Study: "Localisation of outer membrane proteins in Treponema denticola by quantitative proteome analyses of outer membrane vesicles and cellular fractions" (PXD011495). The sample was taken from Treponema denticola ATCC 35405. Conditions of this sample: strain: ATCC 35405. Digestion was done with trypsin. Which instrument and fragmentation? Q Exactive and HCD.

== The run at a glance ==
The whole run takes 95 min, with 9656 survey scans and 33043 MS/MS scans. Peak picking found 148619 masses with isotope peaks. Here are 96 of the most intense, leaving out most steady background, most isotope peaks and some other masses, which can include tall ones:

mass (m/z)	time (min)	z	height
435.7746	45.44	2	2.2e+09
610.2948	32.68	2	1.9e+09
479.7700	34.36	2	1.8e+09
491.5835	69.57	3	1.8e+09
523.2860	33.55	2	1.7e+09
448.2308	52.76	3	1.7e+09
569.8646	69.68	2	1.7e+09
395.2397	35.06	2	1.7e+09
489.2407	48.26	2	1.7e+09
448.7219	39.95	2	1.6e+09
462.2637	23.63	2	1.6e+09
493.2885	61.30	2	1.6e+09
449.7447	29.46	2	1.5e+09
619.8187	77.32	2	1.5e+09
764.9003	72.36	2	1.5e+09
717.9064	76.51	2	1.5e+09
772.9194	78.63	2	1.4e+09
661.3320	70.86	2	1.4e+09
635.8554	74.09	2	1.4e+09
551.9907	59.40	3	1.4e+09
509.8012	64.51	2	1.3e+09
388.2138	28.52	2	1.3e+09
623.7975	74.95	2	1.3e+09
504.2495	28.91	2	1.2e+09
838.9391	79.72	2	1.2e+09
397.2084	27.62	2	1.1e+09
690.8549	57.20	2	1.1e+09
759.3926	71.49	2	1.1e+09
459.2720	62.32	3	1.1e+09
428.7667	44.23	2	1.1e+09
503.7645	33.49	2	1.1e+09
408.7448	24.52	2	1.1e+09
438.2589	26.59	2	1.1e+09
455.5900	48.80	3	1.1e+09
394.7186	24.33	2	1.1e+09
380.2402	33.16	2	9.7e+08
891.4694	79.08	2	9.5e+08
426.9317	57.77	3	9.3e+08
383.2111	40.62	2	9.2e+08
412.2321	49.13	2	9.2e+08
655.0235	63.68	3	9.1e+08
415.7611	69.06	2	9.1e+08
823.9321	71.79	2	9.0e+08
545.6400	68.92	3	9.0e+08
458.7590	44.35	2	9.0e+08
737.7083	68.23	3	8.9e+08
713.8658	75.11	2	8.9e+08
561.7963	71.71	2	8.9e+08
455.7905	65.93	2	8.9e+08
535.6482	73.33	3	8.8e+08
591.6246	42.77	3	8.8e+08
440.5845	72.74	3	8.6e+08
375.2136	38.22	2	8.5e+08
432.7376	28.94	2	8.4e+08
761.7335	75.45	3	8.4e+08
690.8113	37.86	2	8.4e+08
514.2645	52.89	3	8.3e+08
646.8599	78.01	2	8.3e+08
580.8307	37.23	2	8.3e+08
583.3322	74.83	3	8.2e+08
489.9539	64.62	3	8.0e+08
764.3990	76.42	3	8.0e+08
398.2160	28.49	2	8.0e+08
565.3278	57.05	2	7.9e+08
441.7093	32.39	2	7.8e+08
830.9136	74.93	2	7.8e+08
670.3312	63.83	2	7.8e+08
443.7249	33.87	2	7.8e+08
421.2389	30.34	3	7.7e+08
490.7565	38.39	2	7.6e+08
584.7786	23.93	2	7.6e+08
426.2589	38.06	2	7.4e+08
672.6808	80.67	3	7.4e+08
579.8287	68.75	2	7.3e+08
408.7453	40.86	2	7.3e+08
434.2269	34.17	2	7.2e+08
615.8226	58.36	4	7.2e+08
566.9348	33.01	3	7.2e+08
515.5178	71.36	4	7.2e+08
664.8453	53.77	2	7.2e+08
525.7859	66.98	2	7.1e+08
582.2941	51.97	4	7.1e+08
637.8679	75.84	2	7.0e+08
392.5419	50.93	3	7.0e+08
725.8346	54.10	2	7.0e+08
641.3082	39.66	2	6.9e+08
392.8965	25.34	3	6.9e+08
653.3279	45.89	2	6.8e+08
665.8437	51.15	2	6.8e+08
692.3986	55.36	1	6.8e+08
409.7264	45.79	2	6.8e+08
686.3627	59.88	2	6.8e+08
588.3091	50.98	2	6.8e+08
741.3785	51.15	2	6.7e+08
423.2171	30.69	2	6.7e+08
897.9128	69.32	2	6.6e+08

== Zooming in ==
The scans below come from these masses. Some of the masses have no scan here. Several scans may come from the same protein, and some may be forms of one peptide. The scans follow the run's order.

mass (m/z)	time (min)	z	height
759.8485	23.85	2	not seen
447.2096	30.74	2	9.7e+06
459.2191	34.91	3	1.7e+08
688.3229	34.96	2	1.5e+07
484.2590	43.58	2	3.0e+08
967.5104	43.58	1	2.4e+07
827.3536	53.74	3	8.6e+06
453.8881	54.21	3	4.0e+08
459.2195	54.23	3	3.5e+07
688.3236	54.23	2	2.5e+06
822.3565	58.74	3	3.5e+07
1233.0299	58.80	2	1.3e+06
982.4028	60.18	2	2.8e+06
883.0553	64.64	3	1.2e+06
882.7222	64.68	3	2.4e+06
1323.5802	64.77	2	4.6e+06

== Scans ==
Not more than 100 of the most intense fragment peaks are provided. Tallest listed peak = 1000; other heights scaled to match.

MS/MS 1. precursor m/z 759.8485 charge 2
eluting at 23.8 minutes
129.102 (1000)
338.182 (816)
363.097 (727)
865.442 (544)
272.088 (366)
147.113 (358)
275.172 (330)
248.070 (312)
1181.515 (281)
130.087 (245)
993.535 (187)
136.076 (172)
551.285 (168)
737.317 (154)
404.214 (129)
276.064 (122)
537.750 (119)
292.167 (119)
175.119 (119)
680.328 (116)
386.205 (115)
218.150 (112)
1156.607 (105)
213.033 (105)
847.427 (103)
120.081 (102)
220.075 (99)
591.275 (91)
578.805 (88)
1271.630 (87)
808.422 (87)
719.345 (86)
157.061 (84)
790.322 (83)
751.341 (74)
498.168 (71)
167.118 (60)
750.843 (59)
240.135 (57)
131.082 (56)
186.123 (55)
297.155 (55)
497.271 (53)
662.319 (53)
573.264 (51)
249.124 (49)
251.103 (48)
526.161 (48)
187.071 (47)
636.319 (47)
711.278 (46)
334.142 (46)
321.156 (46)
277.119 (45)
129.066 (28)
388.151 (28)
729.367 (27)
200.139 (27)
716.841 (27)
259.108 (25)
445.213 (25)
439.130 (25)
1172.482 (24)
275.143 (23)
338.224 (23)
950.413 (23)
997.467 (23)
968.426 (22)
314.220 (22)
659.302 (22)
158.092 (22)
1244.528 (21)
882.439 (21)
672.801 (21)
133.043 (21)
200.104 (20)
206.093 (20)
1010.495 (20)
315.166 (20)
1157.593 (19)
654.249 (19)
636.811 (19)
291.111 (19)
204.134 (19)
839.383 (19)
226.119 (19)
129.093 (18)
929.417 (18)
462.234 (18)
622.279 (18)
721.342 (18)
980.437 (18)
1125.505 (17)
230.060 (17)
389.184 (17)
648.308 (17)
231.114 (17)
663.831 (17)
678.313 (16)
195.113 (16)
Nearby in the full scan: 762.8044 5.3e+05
Candidates, best first:
- SC[Carbamidomethyl]DYKGKEFEGAK (prob. 0.99)
Protein: Pyruvate ferredoxin/flavodoxin oxidoreductase family protein (TDE_0665, Q73PY0)
Ion assignments:
immonium F	120.081
int(GA)	129.066
y(1)-H2O	129.102
y(1)-NH3	130.087
immonium C(cam)	133.043
immonium Y	136.076
y(1)	147.113
int(KG)	186.123
int(EG)	187.071
y(2)-H2O	200.139
y(2)	218.150
a(2)	220.075
b(2)-H2O	230.060
b(2)	248.070
int(EF-CO)	249.124
int(EF-H2O)	259.108
y(3)	275.172
int(C[Carbamidomethyl]D)	276.064
int(EF)	277.119
int(YK)	292.167
int(GKE-H2O)	297.155
int(KGK)	314.220
int(GKE)	315.166
int(FEG)	334.142
b(3)	363.097
y(4)-H2O	386.205
y(4)	404.214
int(C[Carbamidomethyl]DY)	439.130
int(GKEF)	462.234
y(9)^2	497.271
a(4)	498.168
b(4)	526.161
y(5)	551.285
y(10)^2	578.805
y(11)^2	636.319
b(5)	654.249
y(6)-H2O	662.319
y(6)	680.328
b(6)	711.278
parent-H2O^2	750.843
parent-NH3^2	751.341
y(7)	808.422
y(8)-H2O	847.427
y(8)	865.442
b(8)-H2O	950.413
b(8)	968.426
y(9)	993.535
y(10)	1156.607
b(10)	1244.528
y(11)	1271.630

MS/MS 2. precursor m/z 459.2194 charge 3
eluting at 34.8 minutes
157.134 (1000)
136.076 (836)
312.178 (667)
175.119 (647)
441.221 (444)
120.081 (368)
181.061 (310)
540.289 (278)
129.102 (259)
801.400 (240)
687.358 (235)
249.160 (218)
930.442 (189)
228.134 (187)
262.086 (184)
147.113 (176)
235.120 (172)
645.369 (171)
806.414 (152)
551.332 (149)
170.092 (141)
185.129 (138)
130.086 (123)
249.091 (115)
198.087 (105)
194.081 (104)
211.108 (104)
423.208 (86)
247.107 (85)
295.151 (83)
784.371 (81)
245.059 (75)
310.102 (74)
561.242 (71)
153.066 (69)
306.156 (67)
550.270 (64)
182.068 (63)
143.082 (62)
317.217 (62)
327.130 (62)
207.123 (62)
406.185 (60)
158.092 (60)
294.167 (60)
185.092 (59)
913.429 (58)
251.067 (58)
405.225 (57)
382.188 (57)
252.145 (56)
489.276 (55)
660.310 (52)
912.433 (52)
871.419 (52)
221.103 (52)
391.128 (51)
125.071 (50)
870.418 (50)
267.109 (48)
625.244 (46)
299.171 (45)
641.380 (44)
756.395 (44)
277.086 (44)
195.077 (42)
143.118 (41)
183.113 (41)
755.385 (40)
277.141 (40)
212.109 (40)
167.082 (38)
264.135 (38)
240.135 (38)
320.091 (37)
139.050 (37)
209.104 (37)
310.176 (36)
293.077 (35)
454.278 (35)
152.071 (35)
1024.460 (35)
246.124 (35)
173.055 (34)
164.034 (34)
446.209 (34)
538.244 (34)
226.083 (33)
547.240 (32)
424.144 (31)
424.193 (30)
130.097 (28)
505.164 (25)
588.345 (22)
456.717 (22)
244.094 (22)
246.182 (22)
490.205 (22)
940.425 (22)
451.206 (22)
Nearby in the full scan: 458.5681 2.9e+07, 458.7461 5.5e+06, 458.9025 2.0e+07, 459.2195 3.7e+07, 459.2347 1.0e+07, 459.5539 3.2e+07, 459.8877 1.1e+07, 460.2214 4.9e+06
Candidates, best first:
- AINM[Oxidation]ENFVEHR (prob. 0.99)
Protein: Pyruvate ferredoxin/flavodoxin oxidoreductase family protein (TDE_0665, Q73PY0)
Ion assignments:
immonium F	120.081
a(2)	157.134
y(1)-NH3	158.092
y(1)	175.119
b(2)	185.129
y(3)-H2O^2	212.109
int(EN-H2O)	226.083
int(IN)	228.134
int(EN)	244.094
int(M[Oxidation]E-CO)	249.091
int(NM[Oxidation])	262.086
int(EH)	267.109
int(M[Oxidation]E)	277.086
y(2)-H2O	294.167
y(2)-NH3	295.151
b(3)	299.171
y(2)	312.178
int(NM[Oxidation]E)	391.128
y(3)-H2O	423.208
y(3)-NH3	424.193
y(3)	441.221
b(4)	446.209
y(7)-H2O^2	456.717
y(4)	540.289
y(5)	687.358
y(6)-NH3	784.371
y(6)	801.400
y(7)-H2O	912.433
y(7)-H2O 13C	913.429
y(7)	930.442

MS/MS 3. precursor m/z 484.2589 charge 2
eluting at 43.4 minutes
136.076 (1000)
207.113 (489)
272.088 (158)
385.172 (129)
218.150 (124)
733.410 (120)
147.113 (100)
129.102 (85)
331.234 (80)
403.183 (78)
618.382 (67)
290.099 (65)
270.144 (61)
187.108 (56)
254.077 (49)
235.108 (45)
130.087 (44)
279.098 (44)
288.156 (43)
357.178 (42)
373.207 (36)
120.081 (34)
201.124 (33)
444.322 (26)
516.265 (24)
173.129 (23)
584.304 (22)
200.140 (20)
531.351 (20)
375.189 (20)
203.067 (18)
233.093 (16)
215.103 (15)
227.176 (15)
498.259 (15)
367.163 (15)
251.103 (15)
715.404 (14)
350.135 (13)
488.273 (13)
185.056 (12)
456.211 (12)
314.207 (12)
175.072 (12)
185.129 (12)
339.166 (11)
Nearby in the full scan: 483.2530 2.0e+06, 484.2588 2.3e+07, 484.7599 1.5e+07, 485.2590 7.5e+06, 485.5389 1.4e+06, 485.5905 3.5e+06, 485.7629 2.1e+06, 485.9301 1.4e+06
Candidates, best first:
- AYDSSLLAK (prob. 0.99)
Protein: Pyruvate ferredoxin/flavodoxin oxidoreductase family protein (TDE_0665, Q73PY0)
Ion assignments:
y(1)-H2O	129.102
y(1)-NH3	130.087
immonium Y	136.076
y(1)	147.113
int(SS)	175.072
int(DS-H2O)	185.056
int(LA)	185.129
y(2)-H2O	200.140
y(2)-NH3	201.124
int(DS)	203.067
a(2)	207.113
y(2)	218.150
int(LL)	227.176
b(2)	235.108
int(YD-CO)	251.103
int(SSL-H2O)	270.144
int(DSS-H2O)	272.088
int(YD)	279.098
int(SSL)	288.156
int(DSS)	290.099
y(3)-NH3	314.207
y(3)	331.234
b(3)	350.135
int(DSSL)	403.183
y(4)	444.322
y(5)	531.351
y(6)	618.382
y(7)-H2O	715.404
y(7)	733.410

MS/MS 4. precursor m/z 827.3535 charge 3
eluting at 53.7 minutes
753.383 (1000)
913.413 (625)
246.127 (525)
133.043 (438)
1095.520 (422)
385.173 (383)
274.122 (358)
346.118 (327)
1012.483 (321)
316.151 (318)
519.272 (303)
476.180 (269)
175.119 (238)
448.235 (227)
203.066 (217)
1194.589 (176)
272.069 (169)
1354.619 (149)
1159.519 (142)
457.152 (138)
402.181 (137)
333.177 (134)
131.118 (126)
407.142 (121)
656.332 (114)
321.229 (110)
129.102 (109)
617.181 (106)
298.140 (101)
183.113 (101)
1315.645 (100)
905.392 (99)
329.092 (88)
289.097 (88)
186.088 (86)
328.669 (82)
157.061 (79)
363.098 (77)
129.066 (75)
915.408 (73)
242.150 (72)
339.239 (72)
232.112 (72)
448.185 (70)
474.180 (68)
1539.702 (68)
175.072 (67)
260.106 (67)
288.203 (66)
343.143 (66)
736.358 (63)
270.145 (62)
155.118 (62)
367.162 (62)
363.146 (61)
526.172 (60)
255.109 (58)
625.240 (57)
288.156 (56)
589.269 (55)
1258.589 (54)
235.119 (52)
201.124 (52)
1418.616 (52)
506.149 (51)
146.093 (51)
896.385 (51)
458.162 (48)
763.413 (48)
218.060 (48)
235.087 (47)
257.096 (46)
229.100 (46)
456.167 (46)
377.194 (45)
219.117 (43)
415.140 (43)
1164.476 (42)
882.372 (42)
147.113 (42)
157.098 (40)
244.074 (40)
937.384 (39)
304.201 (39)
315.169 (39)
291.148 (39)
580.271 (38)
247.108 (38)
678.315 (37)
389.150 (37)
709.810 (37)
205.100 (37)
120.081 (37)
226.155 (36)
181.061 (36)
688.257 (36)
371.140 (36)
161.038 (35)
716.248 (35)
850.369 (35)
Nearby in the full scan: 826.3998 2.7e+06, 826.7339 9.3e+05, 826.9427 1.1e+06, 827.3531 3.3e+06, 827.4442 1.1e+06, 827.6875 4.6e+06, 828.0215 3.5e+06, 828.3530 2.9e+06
Candidates, best first:
- SDIC[Carbamidomethyl]IQC[Carbamidomethyl]GQC[Carbamidomethyl]VM[Oxidation]VC[Carbamidomethyl]PHAC[Carbamidomethyl]IR (prob. 0.99)
Protein: Pyruvate ferredoxin/flavodoxin oxidoreductase family protein (TDE_0665, Q73PY0)
Ion assignments:
immonium C(cam)	133.043
a(2)	175.072
y(1)	175.119
b(2)	203.066
a(3)	288.156
y(2)	288.203
b(3)-H2O	298.140
b(3)	316.151
y(5)^2	328.669
int(QC[Carbamidomethyl]G)	346.118
y(6)^2	377.194
int(DIC[Carbamidomethyl])	389.150
int(C[Carbamidomethyl]IQ)	402.181
int(C[Carbamidomethyl]VM[Oxidation])	407.142
a(4)	448.185
y(3)	448.235
int(QC[Carbamidomethyl]GQ)	474.180
b(4)	476.180
int(C[Carbamidomethyl]GQC[Carbamidomethyl])	506.149
y(4)	519.272
b(5)	589.269
y(5)	656.332
y(11)^2	709.810
y(6)-NH3	736.358
y(6)	753.383
y(14)-CH4SO^2	850.369
y(14)^2	882.372
y(7)-NH3	896.385
y(7)	913.413
y(8)	1012.483
y(9)-CH4SO	1095.520
y(9)	1159.519
y(10)-CH4SO	1194.589
y(10)	1258.589
y(11)-CH4SO	1354.619
y(11)	1418.616
y(13)-CH4SO	1539.702

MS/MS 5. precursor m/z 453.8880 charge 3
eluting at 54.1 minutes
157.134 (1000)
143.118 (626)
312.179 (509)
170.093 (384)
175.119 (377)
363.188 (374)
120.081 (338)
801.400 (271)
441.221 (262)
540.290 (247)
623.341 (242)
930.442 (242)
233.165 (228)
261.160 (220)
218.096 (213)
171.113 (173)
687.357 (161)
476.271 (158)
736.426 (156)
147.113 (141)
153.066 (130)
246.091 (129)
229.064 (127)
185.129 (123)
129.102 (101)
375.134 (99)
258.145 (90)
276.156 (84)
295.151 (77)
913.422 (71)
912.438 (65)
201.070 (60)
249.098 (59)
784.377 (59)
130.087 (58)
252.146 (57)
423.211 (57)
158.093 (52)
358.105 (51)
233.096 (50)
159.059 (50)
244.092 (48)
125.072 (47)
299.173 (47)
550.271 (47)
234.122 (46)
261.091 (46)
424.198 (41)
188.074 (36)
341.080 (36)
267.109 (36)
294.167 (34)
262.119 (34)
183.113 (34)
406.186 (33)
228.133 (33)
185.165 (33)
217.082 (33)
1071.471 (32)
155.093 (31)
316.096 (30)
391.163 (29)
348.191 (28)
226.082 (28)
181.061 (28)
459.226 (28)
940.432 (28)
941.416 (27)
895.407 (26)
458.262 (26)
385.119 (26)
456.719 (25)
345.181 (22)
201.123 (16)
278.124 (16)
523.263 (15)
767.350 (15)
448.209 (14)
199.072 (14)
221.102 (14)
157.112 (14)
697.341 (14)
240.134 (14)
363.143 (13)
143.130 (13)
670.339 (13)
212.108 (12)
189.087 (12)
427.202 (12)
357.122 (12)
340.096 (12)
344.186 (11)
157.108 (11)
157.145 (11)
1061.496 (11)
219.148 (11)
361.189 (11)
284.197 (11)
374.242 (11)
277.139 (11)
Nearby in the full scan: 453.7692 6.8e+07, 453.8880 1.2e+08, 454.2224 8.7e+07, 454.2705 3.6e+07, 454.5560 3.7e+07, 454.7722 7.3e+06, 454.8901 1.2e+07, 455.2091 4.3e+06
Compared with scan 2, the neutral mass is about 15.99 Da lighter. The peaks in common include that scan's b(3), y(1), y(2), y(3), y(4), y(5), y(6) and y(7).
Candidates, best first:
- AINMENFVEHR (prob. 0.99)
Protein: Pyruvate ferredoxin/flavodoxin oxidoreductase family protein (TDE_0665, Q73PY0)
Ion assignments:
immonium F	120.081
y(1)-H2O	157.108
a(2)	157.134
y(1)-NH3	158.093
y(1)	175.119
b(2)	185.129
y(3)-H2O^2	212.108
int(NM-CO)	218.096
int(EN-H2O)	226.082
int(IN)	228.133
int(ME-CO)	233.096
int(NF-CO)	234.122
int(EN)	244.092
int(NM)	246.091
int(EH-H2O)	249.098
int(ME)	261.091
int(NF)	262.119
int(EH)	267.109
y(2)-H2O	294.167
y(2)-NH3	295.151
b(3)	299.173
y(2)	312.179
y(5)^2	344.186
int(NME-H2O)	357.122
int(NFV)	361.189
int(NME)	375.134
int(ENF)	391.163
y(3)-H2O	423.211
y(3)-NH3	424.198
y(3)	441.221
parent-NH3^3	448.209
y(7)-H2O^2	456.719
y(4)-NH3	523.263
y(4)	540.290
y(5)-NH3	670.339
y(5)	687.357
y(6)-NH3	784.377
y(6)	801.400
y(7)-H2O	912.438
y(7)-NH3	913.422
y(7)	930.442
y(8)	1061.496
Probably mixed in: AVIFISEK (2+), giving y(1) 147.113, b(2) 171.113, y(2) 276.156, b(3) 284.197, y(3) 363.188, y(4) 476.271, y(5) 623.341, y(6) 736.426

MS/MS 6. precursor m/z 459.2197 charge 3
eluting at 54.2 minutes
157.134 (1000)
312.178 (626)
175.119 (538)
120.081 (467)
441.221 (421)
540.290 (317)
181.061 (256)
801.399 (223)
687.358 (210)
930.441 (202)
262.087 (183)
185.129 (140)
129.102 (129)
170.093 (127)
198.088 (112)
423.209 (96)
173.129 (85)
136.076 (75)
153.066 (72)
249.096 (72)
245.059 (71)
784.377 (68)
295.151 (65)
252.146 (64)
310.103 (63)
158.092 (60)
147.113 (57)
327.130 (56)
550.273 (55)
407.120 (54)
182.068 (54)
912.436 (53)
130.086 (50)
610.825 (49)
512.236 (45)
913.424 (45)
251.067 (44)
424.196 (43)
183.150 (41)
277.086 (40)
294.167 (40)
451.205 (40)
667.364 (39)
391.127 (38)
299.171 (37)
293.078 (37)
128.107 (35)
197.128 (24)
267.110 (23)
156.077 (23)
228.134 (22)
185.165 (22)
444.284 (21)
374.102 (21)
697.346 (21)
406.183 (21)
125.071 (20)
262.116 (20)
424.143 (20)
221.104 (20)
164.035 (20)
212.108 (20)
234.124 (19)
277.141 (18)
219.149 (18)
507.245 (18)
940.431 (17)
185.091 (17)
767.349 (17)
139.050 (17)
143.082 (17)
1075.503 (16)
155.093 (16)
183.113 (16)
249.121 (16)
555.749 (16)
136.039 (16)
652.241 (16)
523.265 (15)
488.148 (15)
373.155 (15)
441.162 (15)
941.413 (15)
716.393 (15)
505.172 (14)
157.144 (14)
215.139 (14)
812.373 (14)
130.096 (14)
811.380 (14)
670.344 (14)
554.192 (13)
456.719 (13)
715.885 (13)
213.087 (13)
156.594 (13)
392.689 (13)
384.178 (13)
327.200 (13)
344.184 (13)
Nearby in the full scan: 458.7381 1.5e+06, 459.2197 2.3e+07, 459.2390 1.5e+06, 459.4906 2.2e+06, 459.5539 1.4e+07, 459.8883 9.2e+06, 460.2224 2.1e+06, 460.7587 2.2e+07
The same precursor as scan 2, but 19 min later. Shared peaks include scan 2's b(3), y(1), y(2), y(3), y(4), y(5), y(6) and y(7).
Candidates, best first:
- AINM[Oxidation]ENFVEHR (prob. 0.99)
Protein: Pyruvate ferredoxin/flavodoxin oxidoreductase family protein (TDE_0665, Q73PY0)
Ion assignments:
immonium F	120.081
y(2)^2	156.594
a(2)	157.134
y(1)-NH3	158.092
y(1)	175.119
b(2)	185.129
y(3)-H2O^2	212.108
int(IN)	228.134
int(EH-H2O)	249.096
int(NM[Oxidation])	262.087
int(EH)	267.110
int(M[Oxidation]E)	277.086
y(2)-H2O	294.167
y(2)-NH3	295.151
b(3)	299.171
y(2)	312.178
y(5)^2	344.184
int(NM[Oxidation]E)	391.127
y(6)-NH3^2	392.689
y(3)-H2O	423.209
y(3)-NH3	424.196
y(3)	441.221
y(7)-H2O^2	456.719
int(NM[Oxidation]EN)	505.172
y(4)-NH3	523.265
y(4)	540.290
y(5)	687.358
y(6)-NH3	784.377
y(6)	801.399
y(7)-H2O	912.436
y(7)-NH3	913.424
y(7)	930.441

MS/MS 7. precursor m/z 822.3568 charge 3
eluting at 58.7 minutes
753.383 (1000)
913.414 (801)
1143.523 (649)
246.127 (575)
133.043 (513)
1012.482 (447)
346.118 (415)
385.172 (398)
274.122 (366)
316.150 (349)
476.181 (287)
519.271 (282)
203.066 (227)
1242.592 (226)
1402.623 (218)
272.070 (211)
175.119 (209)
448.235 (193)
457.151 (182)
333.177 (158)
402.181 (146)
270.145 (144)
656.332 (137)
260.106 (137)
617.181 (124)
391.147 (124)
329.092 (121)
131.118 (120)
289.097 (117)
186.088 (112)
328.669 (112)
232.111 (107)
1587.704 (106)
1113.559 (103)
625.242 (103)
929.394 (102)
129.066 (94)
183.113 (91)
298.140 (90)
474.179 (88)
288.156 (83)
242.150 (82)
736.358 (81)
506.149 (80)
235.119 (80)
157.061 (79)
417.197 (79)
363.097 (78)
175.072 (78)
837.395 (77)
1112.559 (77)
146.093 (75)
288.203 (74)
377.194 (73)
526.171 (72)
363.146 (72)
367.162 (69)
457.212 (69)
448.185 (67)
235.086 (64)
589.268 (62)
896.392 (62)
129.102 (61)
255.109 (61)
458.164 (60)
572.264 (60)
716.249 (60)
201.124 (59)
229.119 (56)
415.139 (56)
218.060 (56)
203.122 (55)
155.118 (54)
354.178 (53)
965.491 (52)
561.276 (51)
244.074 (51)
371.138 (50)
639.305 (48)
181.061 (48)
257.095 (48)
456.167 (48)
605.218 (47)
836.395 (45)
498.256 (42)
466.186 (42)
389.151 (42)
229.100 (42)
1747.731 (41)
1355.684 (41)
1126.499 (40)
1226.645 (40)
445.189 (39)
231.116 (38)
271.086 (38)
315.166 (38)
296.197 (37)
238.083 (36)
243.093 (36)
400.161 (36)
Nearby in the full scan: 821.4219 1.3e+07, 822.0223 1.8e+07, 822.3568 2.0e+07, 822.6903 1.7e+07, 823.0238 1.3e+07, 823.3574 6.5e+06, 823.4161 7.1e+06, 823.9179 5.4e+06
Candidates, best first:
- SDIC[Carbamidomethyl]IQC[Carbamidomethyl]GQC[Carbamidomethyl]VMVC[Carbamidomethyl]PHAC[Carbamidomethyl]IR with an M+1 precursor (prob. 0.99)
Protein: Pyruvate ferredoxin/flavodoxin oxidoreductase family protein (TDE_0665, Q73PY0)
Ion assignments:
immonium C(cam)	133.043
a(2)	175.072
y(1)	175.119
int(GQ)	186.088
int(DI-CO)	201.124
b(2)	203.066
int(VM-CO)	203.122
int(C[Carbamidomethyl]G)	218.060
int(DI)	229.119
int(VM)	231.116
int(C[Carbamidomethyl]V-CO)	232.111
int(PH)	235.119
int(IQ)	242.150
int(IC[Carbamidomethyl]-CO)	246.127
int(C[Carbamidomethyl]V)	260.106
int(IC[Carbamidomethyl])	274.122
a(3)	288.156
y(2)	288.203
int(QC[Carbamidomethyl])	289.097
b(3)-H2O	298.140
b(3)	316.150
y(5)^2	328.669
int(QC[Carbamidomethyl]G)	346.118
y(6)^2	377.194
int(DIC[Carbamidomethyl])	389.151
int(C[Carbamidomethyl]VM)	391.147
int(C[Carbamidomethyl]IQ)	402.181
int(GQC[Carbamidomethyl]V)	445.189
a(4)	448.185
y(3)	448.235
y(7)^2	457.212
int(C[Carbamidomethyl]PHA)	466.186
int(QC[Carbamidomethyl]GQ)	474.179
b(4)	476.181
int(C[Carbamidomethyl]GQC[Carbamidomethyl])	506.149
y(4)	519.271
y(9)^2	572.264
b(5)	589.268
y(5)-NH3	639.305
y(5)	656.332
y(6)-NH3	736.358
y(6)	753.383
y(7)-NH3	896.392
y(7)	913.414
y(8)	1012.482
y(9)-NH3	1126.499
y(9)	1143.523
y(10)	1242.592
y(11)	1402.623
y(13)	1587.704
y(14)	1747.731

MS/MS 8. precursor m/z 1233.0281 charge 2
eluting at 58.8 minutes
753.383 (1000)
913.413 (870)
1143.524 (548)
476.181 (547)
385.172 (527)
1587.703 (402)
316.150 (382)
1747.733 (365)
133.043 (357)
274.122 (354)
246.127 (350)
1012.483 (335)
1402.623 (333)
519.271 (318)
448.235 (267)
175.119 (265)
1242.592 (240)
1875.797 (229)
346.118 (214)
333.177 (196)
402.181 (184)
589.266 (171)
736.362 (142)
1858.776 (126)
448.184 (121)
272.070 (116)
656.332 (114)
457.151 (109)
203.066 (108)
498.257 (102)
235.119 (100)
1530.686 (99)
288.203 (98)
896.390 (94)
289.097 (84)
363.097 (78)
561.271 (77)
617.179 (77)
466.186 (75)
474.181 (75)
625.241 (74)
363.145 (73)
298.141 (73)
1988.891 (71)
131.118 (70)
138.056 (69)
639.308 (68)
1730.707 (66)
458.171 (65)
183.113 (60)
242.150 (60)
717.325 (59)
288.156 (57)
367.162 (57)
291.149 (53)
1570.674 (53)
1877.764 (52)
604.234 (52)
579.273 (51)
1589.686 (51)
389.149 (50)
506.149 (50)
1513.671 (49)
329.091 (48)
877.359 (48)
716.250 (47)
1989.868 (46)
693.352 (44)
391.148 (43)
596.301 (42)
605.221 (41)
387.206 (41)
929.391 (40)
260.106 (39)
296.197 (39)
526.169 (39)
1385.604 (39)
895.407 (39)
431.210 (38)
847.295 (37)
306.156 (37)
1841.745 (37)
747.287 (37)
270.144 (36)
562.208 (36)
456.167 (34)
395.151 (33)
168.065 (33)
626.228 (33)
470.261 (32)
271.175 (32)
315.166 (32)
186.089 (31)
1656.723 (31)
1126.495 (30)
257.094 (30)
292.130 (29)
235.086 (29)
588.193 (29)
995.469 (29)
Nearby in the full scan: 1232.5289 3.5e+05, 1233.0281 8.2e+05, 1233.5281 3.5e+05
Candidates, best first:
- SDIC[Carbamidomethyl]IQC[Carbamidomethyl]GQC[Carbamidomethyl]VMVC[Carbamidomethyl]PHAC[Carbamidomethyl]IR with an M+1 precursor (prob. 0.99)
Protein: Pyruvate ferredoxin/flavodoxin oxidoreductase family protein (TDE_0665, Q73PY0)
Ion assignments:
immonium C(cam)	133.043
y(1)	175.119
int(GQ)	186.089
b(2)	203.066
int(PH)	235.119
int(IQ)	242.150
int(IC[Carbamidomethyl]-CO)	246.127
int(C[Carbamidomethyl]V)	260.106
y(2)-NH3	271.175
int(IC[Carbamidomethyl])	274.122
a(3)	288.156
y(2)	288.203
int(QC[Carbamidomethyl])	289.097
b(3)-H2O	298.141
int(PHA)	306.156
b(3)	316.150
int(QC[Carbamidomethyl]G)	346.118
int(IC[Carbamidomethyl]I)	387.206
int(DIC[Carbamidomethyl])	389.149
int(C[Carbamidomethyl]VM)	391.148
int(C[Carbamidomethyl]PH)	395.151
int(C[Carbamidomethyl]IQ)	402.181
y(3)-NH3	431.210
a(4)	448.184
y(3)	448.235
b(4)-H2O	458.171
int(C[Carbamidomethyl]PHA)	466.186
int(QC[Carbamidomethyl]GQ)	474.181
b(4)	476.181
int(C[Carbamidomethyl]GQC[Carbamidomethyl])	506.149
y(4)	519.271
a(5)	561.271
int(C[Carbamidomethyl]IQC[Carbamidomethyl])	562.208
int(PHAC[Carbamidomethyl]I)	579.273
b(5)	589.266
y(5)-NH3	639.308
y(5)	656.332
b(6)	717.325
y(6)-NH3	736.362
y(6)	753.383
b(7)	877.359
y(7)-NH3	896.390
y(7)	913.413
y(8)	1012.483
y(9)-NH3	1126.495
y(9)	1143.524
y(10)	1242.592
y(11)-NH3	1385.604
y(11)	1402.623
y(12)	1530.686
y(13)-NH3	1570.674
y(13)	1587.703
y(14)-NH3	1730.707
y(14)	1747.733
y(15)-NH3	1858.776
y(15)	1875.797
y(16)	1988.891

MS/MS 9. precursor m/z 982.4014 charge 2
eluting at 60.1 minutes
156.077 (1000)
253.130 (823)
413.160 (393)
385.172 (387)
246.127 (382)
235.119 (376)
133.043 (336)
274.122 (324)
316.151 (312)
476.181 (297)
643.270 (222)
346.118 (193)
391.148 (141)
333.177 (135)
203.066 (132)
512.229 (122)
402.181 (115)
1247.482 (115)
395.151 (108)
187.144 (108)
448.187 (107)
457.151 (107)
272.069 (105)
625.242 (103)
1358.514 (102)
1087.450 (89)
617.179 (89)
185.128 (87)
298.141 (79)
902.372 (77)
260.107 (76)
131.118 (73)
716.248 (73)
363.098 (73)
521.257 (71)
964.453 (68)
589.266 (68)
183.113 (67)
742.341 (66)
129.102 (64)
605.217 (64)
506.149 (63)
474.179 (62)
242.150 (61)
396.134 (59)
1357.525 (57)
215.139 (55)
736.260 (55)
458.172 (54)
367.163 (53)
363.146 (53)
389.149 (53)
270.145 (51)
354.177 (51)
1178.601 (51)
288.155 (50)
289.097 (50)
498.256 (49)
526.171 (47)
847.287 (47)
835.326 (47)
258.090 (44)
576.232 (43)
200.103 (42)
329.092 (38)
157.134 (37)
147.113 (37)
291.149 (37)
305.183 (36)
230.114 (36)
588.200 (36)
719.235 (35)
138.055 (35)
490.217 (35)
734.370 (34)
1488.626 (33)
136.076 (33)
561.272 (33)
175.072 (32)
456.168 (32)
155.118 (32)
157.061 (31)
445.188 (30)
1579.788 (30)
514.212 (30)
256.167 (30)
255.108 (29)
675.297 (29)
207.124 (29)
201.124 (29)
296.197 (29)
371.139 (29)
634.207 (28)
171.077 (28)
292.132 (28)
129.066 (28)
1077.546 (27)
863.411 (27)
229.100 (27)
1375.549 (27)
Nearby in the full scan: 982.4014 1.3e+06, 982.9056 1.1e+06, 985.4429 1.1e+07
Relative to scan 4, the neutral mass is about 516.25 Da lighter. Shared peaks include that scan's b(2), b(3), b(4) and b(5). Moved by the same mass: scan 4's y(9) to 643.270 (y(5) here), y(10) to 742.341 (y(6) here), y(11) to 902.372 (y(7) here).
Candidates, best first:
- SDIC[Carbamidomethyl]IQC[Carbamidomethyl]GQC[Carbamidomethyl]VMVC[Carbamidomethyl]PH (prob. 0.99)
Protein: Pyruvate ferredoxin/flavodoxin oxidoreductase family protein (TDE_0665, Q73PY0)
Ion assignments:
immonium C(cam)	133.043
y(1)	156.077
a(2)	175.072
b(2)	203.066
y(2)-H2O	235.119
int(IQ)	242.150
int(IC[Carbamidomethyl]-CO)	246.127
y(2)	253.130
int(C[Carbamidomethyl]P)	258.090
int(C[Carbamidomethyl]V)	260.107
int(IC[Carbamidomethyl])	274.122
a(3)	288.155
int(QC[Carbamidomethyl])	289.097
b(3)-H2O	298.141
b(3)	316.151
int(QC[Carbamidomethyl]G)	346.118
int(DIC[Carbamidomethyl])	389.149
int(C[Carbamidomethyl]VM)	391.148
y(3)-H2O	395.151
int(C[Carbamidomethyl]IQ)	402.181
y(3)	413.160
int(GQC[Carbamidomethyl]V)	445.188
a(4)	448.187
b(4)-H2O	458.172
int(QC[Carbamidomethyl]GQ)	474.179
b(4)	476.181
int(C[Carbamidomethyl]VMV)	490.217
int(C[Carbamidomethyl]GQC[Carbamidomethyl])	506.149
y(4)	512.229
a(5)	561.272
b(5)	589.266
y(5)	643.270
y(6)	742.341
y(7)	902.372
y(9)	1087.450
y(10)	1247.482
y(11)-NH3	1358.514
y(11)	1375.549
y(12)	1488.626

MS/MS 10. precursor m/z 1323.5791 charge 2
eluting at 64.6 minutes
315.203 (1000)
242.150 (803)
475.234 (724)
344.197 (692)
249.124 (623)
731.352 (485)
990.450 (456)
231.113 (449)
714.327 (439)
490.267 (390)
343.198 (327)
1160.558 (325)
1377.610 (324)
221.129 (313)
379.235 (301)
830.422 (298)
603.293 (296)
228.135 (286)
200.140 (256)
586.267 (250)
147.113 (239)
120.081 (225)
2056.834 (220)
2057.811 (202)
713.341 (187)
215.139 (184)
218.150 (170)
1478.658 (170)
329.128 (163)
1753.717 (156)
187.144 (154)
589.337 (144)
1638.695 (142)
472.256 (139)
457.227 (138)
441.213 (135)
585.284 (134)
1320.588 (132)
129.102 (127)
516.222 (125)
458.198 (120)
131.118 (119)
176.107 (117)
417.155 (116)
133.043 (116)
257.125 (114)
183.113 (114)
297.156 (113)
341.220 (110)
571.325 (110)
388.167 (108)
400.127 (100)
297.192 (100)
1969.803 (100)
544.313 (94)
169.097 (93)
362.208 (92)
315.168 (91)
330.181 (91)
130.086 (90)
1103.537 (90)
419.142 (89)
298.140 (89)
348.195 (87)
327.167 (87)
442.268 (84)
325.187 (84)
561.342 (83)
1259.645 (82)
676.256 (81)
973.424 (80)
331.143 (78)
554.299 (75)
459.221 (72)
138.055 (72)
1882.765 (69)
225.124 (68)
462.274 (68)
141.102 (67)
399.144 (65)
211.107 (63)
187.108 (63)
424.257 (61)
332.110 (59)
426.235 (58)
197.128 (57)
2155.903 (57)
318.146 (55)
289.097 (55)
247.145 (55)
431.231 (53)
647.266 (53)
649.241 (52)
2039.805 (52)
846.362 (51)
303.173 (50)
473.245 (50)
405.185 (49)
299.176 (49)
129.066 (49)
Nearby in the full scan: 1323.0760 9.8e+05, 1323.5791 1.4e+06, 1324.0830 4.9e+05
Candidates, best first:
- FTIQVSSEDC[Carbamidomethyl]TGC[Carbamidomethyl]GLC[Carbamidomethyl]VQQC[Carbamidomethyl]PAK with an M+1 precursor (prob. 0.99)
Protein: Pyruvate ferredoxin/flavodoxin oxidoreductase family protein (TDE_0665, Q73PY0)
Ion assignments:
immonium F	120.081
y(1)-H2O	129.102
y(1)-NH3	130.086
immonium C(cam)	133.043
int(PA-CO)	141.102
y(1)	147.113
int(PA)	169.097
int(VS)	187.108
int(TI-CO)	187.144
int(TI-H2O)	197.128
y(2)-H2O	200.140
int(TI)	215.139
y(2)	218.150
a(2)	221.129
int(QV)	228.135
b(2)-H2O	231.113
int(IQ)	242.150
b(2)	249.124
int(QQ)	257.125
int(QC[Carbamidomethyl])	289.097
int(QVS-H2O)	297.156
y(3)-H2O	297.192
int(QVS)	315.168
y(3)	315.203
int(TIQ-H2O)	325.187
int(C[Carbamidomethyl]PA)	329.128
int(C[Carbamidomethyl]GL)	331.143
int(SED)	332.110
int(IQV)	341.220
int(TIQ)	343.198
b(3)-H2O	344.197
b(3)	362.208
int(C[Carbamidomethyl]VQ)	388.167
int(QQC[Carbamidomethyl])	417.155
int(SSED)	419.142
int(TIQV)	442.268
y(4)-H2O	457.227
a(4)	462.274
b(4)-H2O	472.256
b(4)-NH3	473.245
y(4)	475.234
b(4)	490.267
int(C[Carbamidomethyl]VQQ)	516.222
a(5)	561.342
b(5)-H2O	571.325
y(5)-NH3	586.267
b(5)	589.337
y(5)	603.293
y(6)-NH3	714.327
y(6)	731.352
y(7)	830.422
y(8)-NH3	973.424
y(8)	990.450
y(9)	1103.537
y(10)	1160.558
y(11)	1320.588
y(12)	1377.610
y(13)	1478.658
y(14)	1638.695
y(15)	1753.717
y(16)	1882.765
y(17)	1969.803
y(18)-NH3	2039.805
y(18)	2056.834
y(19)	2155.903

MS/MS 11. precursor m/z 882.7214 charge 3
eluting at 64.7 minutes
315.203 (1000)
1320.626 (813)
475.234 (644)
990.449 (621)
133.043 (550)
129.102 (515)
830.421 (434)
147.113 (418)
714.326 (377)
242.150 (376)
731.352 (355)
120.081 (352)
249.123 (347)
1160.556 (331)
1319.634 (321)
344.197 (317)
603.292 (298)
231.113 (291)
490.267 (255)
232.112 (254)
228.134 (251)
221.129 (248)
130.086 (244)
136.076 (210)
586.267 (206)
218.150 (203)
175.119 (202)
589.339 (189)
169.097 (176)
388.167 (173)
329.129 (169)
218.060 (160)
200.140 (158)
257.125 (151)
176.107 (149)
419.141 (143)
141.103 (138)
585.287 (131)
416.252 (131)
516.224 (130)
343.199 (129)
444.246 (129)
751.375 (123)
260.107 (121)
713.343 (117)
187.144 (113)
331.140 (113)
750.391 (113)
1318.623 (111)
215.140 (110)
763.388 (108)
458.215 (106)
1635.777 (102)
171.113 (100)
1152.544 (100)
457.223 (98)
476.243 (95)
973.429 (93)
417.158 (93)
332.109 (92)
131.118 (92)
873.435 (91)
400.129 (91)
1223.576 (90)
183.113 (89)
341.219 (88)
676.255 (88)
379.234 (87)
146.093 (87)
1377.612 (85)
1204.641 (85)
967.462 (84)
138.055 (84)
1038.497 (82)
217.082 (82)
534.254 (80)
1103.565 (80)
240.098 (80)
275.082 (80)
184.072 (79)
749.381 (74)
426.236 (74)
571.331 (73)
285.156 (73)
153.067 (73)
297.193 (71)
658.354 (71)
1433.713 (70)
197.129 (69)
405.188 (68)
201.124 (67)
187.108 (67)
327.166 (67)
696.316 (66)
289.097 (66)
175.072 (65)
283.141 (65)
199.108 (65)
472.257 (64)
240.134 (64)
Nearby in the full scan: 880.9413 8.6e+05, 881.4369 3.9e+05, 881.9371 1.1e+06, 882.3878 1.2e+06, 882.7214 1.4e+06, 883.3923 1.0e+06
Candidates, best first:
- FTIQVSSEDC[Carbamidomethyl]TGC[Carbamidomethyl]GLC[Carbamidomethyl]VQQC[Carbamidomethyl]PAK with an M+1 precursor (prob. 0.99)
Protein: Pyruvate ferredoxin/flavodoxin oxidoreductase family protein (TDE_0665, Q73PY0)
Ion assignments:
immonium F	120.081
y(1)-H2O	129.102
y(1)-NH3	130.086
immonium C(cam)	133.043
int(PA-CO)	141.103
y(1)	147.113
int(PA)	169.097
int(GL)	171.113
int(SS)	175.072
int(VS)	187.108
int(TI-CO)	187.144
int(TI-H2O)	197.129
y(2)-H2O	200.140
y(2)-NH3	201.124
int(TI)	215.140
int(SE)	217.082
int(GC[Carbamidomethyl])	218.060
y(2)	218.150
a(2)	221.129
int(QV)	228.134
b(2)-H2O	231.113
int(C[Carbamidomethyl]V-CO)	232.112
int(IQ)	242.150
b(2)	249.123
int(QQ)	257.125
int(C[Carbamidomethyl]V)	260.107
int(GC[Carbamidomethyl]G)	275.082
int(QC[Carbamidomethyl])	289.097
y(3)-H2O	297.193
y(3)	315.203
int(C[Carbamidomethyl]PA)	329.129
int(SED)	332.109
int(IQV)	341.219
int(TIQ)	343.199
b(3)-H2O	344.197
int(C[Carbamidomethyl]VQ)	388.167
int(QQC[Carbamidomethyl])	417.158
int(SSED)	419.141
y(4)-H2O	457.223
b(4)-H2O	472.257
y(4)	475.234
b(4)	490.267
int(C[Carbamidomethyl]VQQ)	516.224
y(5)-NH3	586.267
b(5)	589.339
y(5)	603.292
b(6)-H2O	658.354
y(6)-NH3	714.326
y(6)	731.352
y(7)	830.421
y(8)-NH3	973.429
y(8)	990.449
y(10)	1160.556
y(12)	1377.612

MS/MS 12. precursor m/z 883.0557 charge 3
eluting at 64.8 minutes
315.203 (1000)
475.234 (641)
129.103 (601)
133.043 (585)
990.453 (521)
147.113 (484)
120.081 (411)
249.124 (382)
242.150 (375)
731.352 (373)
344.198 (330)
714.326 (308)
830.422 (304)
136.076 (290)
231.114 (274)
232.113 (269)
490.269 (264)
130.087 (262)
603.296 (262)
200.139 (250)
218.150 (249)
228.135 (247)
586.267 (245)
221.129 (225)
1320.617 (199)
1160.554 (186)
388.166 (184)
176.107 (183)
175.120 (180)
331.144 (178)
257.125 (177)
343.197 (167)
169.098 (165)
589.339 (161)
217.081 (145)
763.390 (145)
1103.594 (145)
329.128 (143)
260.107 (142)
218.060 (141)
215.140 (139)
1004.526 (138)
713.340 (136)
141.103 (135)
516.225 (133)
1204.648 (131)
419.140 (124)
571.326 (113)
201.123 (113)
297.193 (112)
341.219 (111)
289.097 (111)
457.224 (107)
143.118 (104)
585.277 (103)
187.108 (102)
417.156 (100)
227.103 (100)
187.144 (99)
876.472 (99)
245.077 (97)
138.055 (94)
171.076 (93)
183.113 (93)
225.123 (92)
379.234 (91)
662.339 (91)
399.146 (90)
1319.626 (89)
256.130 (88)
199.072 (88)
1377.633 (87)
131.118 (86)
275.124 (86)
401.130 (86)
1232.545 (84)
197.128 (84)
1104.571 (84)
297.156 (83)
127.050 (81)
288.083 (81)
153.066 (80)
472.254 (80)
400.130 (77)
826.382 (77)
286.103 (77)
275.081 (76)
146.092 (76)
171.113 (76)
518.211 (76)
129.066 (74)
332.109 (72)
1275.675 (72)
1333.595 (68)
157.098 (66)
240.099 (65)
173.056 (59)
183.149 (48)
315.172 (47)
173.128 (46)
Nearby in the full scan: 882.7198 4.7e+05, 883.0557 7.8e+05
Candidates, best first:
- FTIQVSSEDC[Carbamidomethyl]TGC[Carbamidomethyl]GLC[Carbamidomethyl]VQQC[Carbamidomethyl]PAK with an M+2 precursor (prob. 0.99)
Protein: Pyruvate ferredoxin/flavodoxin oxidoreductase family protein (TDE_0665, Q73PY0)
Ion assignments:
immonium F	120.081
y(1)-H2O	129.103
y(1)-NH3	130.087
immonium C(cam)	133.043
int(PA-CO)	141.103
int(GL-CO)	143.118
y(1)	147.113
int(PA)	169.098
int(GL)	171.113
int(VS)	187.108
int(TI-CO)	187.144
int(TI-H2O)	197.128
int(SE-H2O)	199.072
y(2)-H2O	200.139
y(2)-NH3	201.123
int(TI)	215.140
int(SE)	217.081
int(GC[Carbamidomethyl])	218.060
y(2)	218.150
a(2)	221.129
int(QV)	228.135
b(2)-H2O	231.114
int(C[Carbamidomethyl]V-CO)	232.113
int(IQ)	242.150
int(ED)	245.077
b(2)	249.124
int(QQ)	257.125
int(C[Carbamidomethyl]V)	260.107
int(GC[Carbamidomethyl]G)	275.081
int(QC[Carbamidomethyl])	289.097
y(3)-H2O	297.193
y(3)	315.203
int(C[Carbamidomethyl]PA)	329.128
int(C[Carbamidomethyl]GL)	331.144
int(SED)	332.109
int(IQV)	341.219
int(TIQ)	343.197
b(3)-H2O	344.198
int(C[Carbamidomethyl]VQ)	388.166
int(QQC[Carbamidomethyl])	417.156
int(SSED)	419.140
y(4)-H2O	457.224
b(4)-H2O	472.254
y(4)	475.234
b(4)	490.269
int(C[Carbamidomethyl]VQQ)	516.225
b(5)-H2O	571.326
y(5)-NH3	586.267
b(5)	589.339
y(5)	603.296
y(6)-NH3	714.326
y(6)	731.352
b(7)	763.390
y(7)	830.422
y(8)	990.453
y(10)	1160.554

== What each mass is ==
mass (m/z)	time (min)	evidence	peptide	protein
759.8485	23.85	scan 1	SC[Carbamidomethyl]DYKGKEFEGAK	Pyruvate ferredoxin/flavodoxin oxidoreductase family protein (Q73PY0)
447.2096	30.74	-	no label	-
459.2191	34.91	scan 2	AINM[Oxidation]ENFVEHR	Pyruvate ferredoxin/flavodoxin oxidoreductase family protein (Q73PY0)
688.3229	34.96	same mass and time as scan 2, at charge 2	AINM[Oxidation]ENFVEHR	Pyruvate ferredoxin/flavodoxin oxidoreductase family protein (Q73PY0)
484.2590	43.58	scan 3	AYDSSLLAK	Pyruvate ferredoxin/flavodoxin oxidoreductase family protein (Q73PY0)
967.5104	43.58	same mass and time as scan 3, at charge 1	AYDSSLLAK	Pyruvate ferredoxin/flavodoxin oxidoreductase family protein (Q73PY0)
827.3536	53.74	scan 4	SDIC[Carbamidomethyl]IQC[Carbamidomethyl]GQC[Carbamidomethyl]VM[Oxidation]VC[Carbamidomethyl]PHAC[Carbamidomethyl]IR	Pyruvate ferredoxin/flavodoxin oxidoreductase family protein (Q73PY0)
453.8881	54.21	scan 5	AINMENFVEHR	Pyruvate ferredoxin/flavodoxin oxidoreductase family protein (Q73PY0)
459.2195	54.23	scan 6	AINM[Oxidation]ENFVEHR	Pyruvate ferredoxin/flavodoxin oxidoreductase family protein (Q73PY0)
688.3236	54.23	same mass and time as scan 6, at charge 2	AINM[Oxidation]ENFVEHR	Pyruvate ferredoxin/flavodoxin oxidoreductase family protein (Q73PY0)
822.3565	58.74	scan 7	SDIC[Carbamidomethyl]IQC[Carbamidomethyl]GQC[Carbamidomethyl]VMVC[Carbamidomethyl]PHAC[Carbamidomethyl]IR with an M+1 precursor	Pyruvate ferredoxin/flavodoxin oxidoreductase family protein (Q73PY0)
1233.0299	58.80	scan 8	SDIC[Carbamidomethyl]IQC[Carbamidomethyl]GQC[Carbamidomethyl]VMVC[Carbamidomethyl]PHAC[Carbamidomethyl]IR with an M+1 precursor	Pyruvate ferredoxin/flavodoxin oxidoreductase family protein (Q73PY0)
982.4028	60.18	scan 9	SDIC[Carbamidomethyl]IQC[Carbamidomethyl]GQC[Carbamidomethyl]VMVC[Carbamidomethyl]PH	Pyruvate ferredoxin/flavodoxin oxidoreductase family protein (Q73PY0)
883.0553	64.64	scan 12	FTIQVSSEDC[Carbamidomethyl]TGC[Carbamidomethyl]GLC[Carbamidomethyl]VQQC[Carbamidomethyl]PAK with an M+2 precursor	Pyruvate ferredoxin/flavodoxin oxidoreductase family protein (Q73PY0)
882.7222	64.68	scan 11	FTIQVSSEDC[Carbamidomethyl]TGC[Carbamidomethyl]GLC[Carbamidomethyl]VQQC[Carbamidomethyl]PAK with an M+1 precursor	Pyruvate ferredoxin/flavodoxin oxidoreductase family protein (Q73PY0)
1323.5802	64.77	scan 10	FTIQVSSEDC[Carbamidomethyl]TGC[Carbamidomethyl]GLC[Carbamidomethyl]VQQC[Carbamidomethyl]PAK with an M+1 precursor	Pyruvate ferredoxin/flavodoxin oxidoreductase family protein (Q73PY0)

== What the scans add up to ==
- Scans 1, 2, 3, 4, 5, 6, 7, 8, 9, 10, 11 and 12: 6 peptides of Pyruvate ferredoxin/flavodoxin oxidoreductase family protein (TDE_0665, Q73PY0). These scans cover residues 694-713, 716-724, 731-766 and 775-785 of its 1186 residues.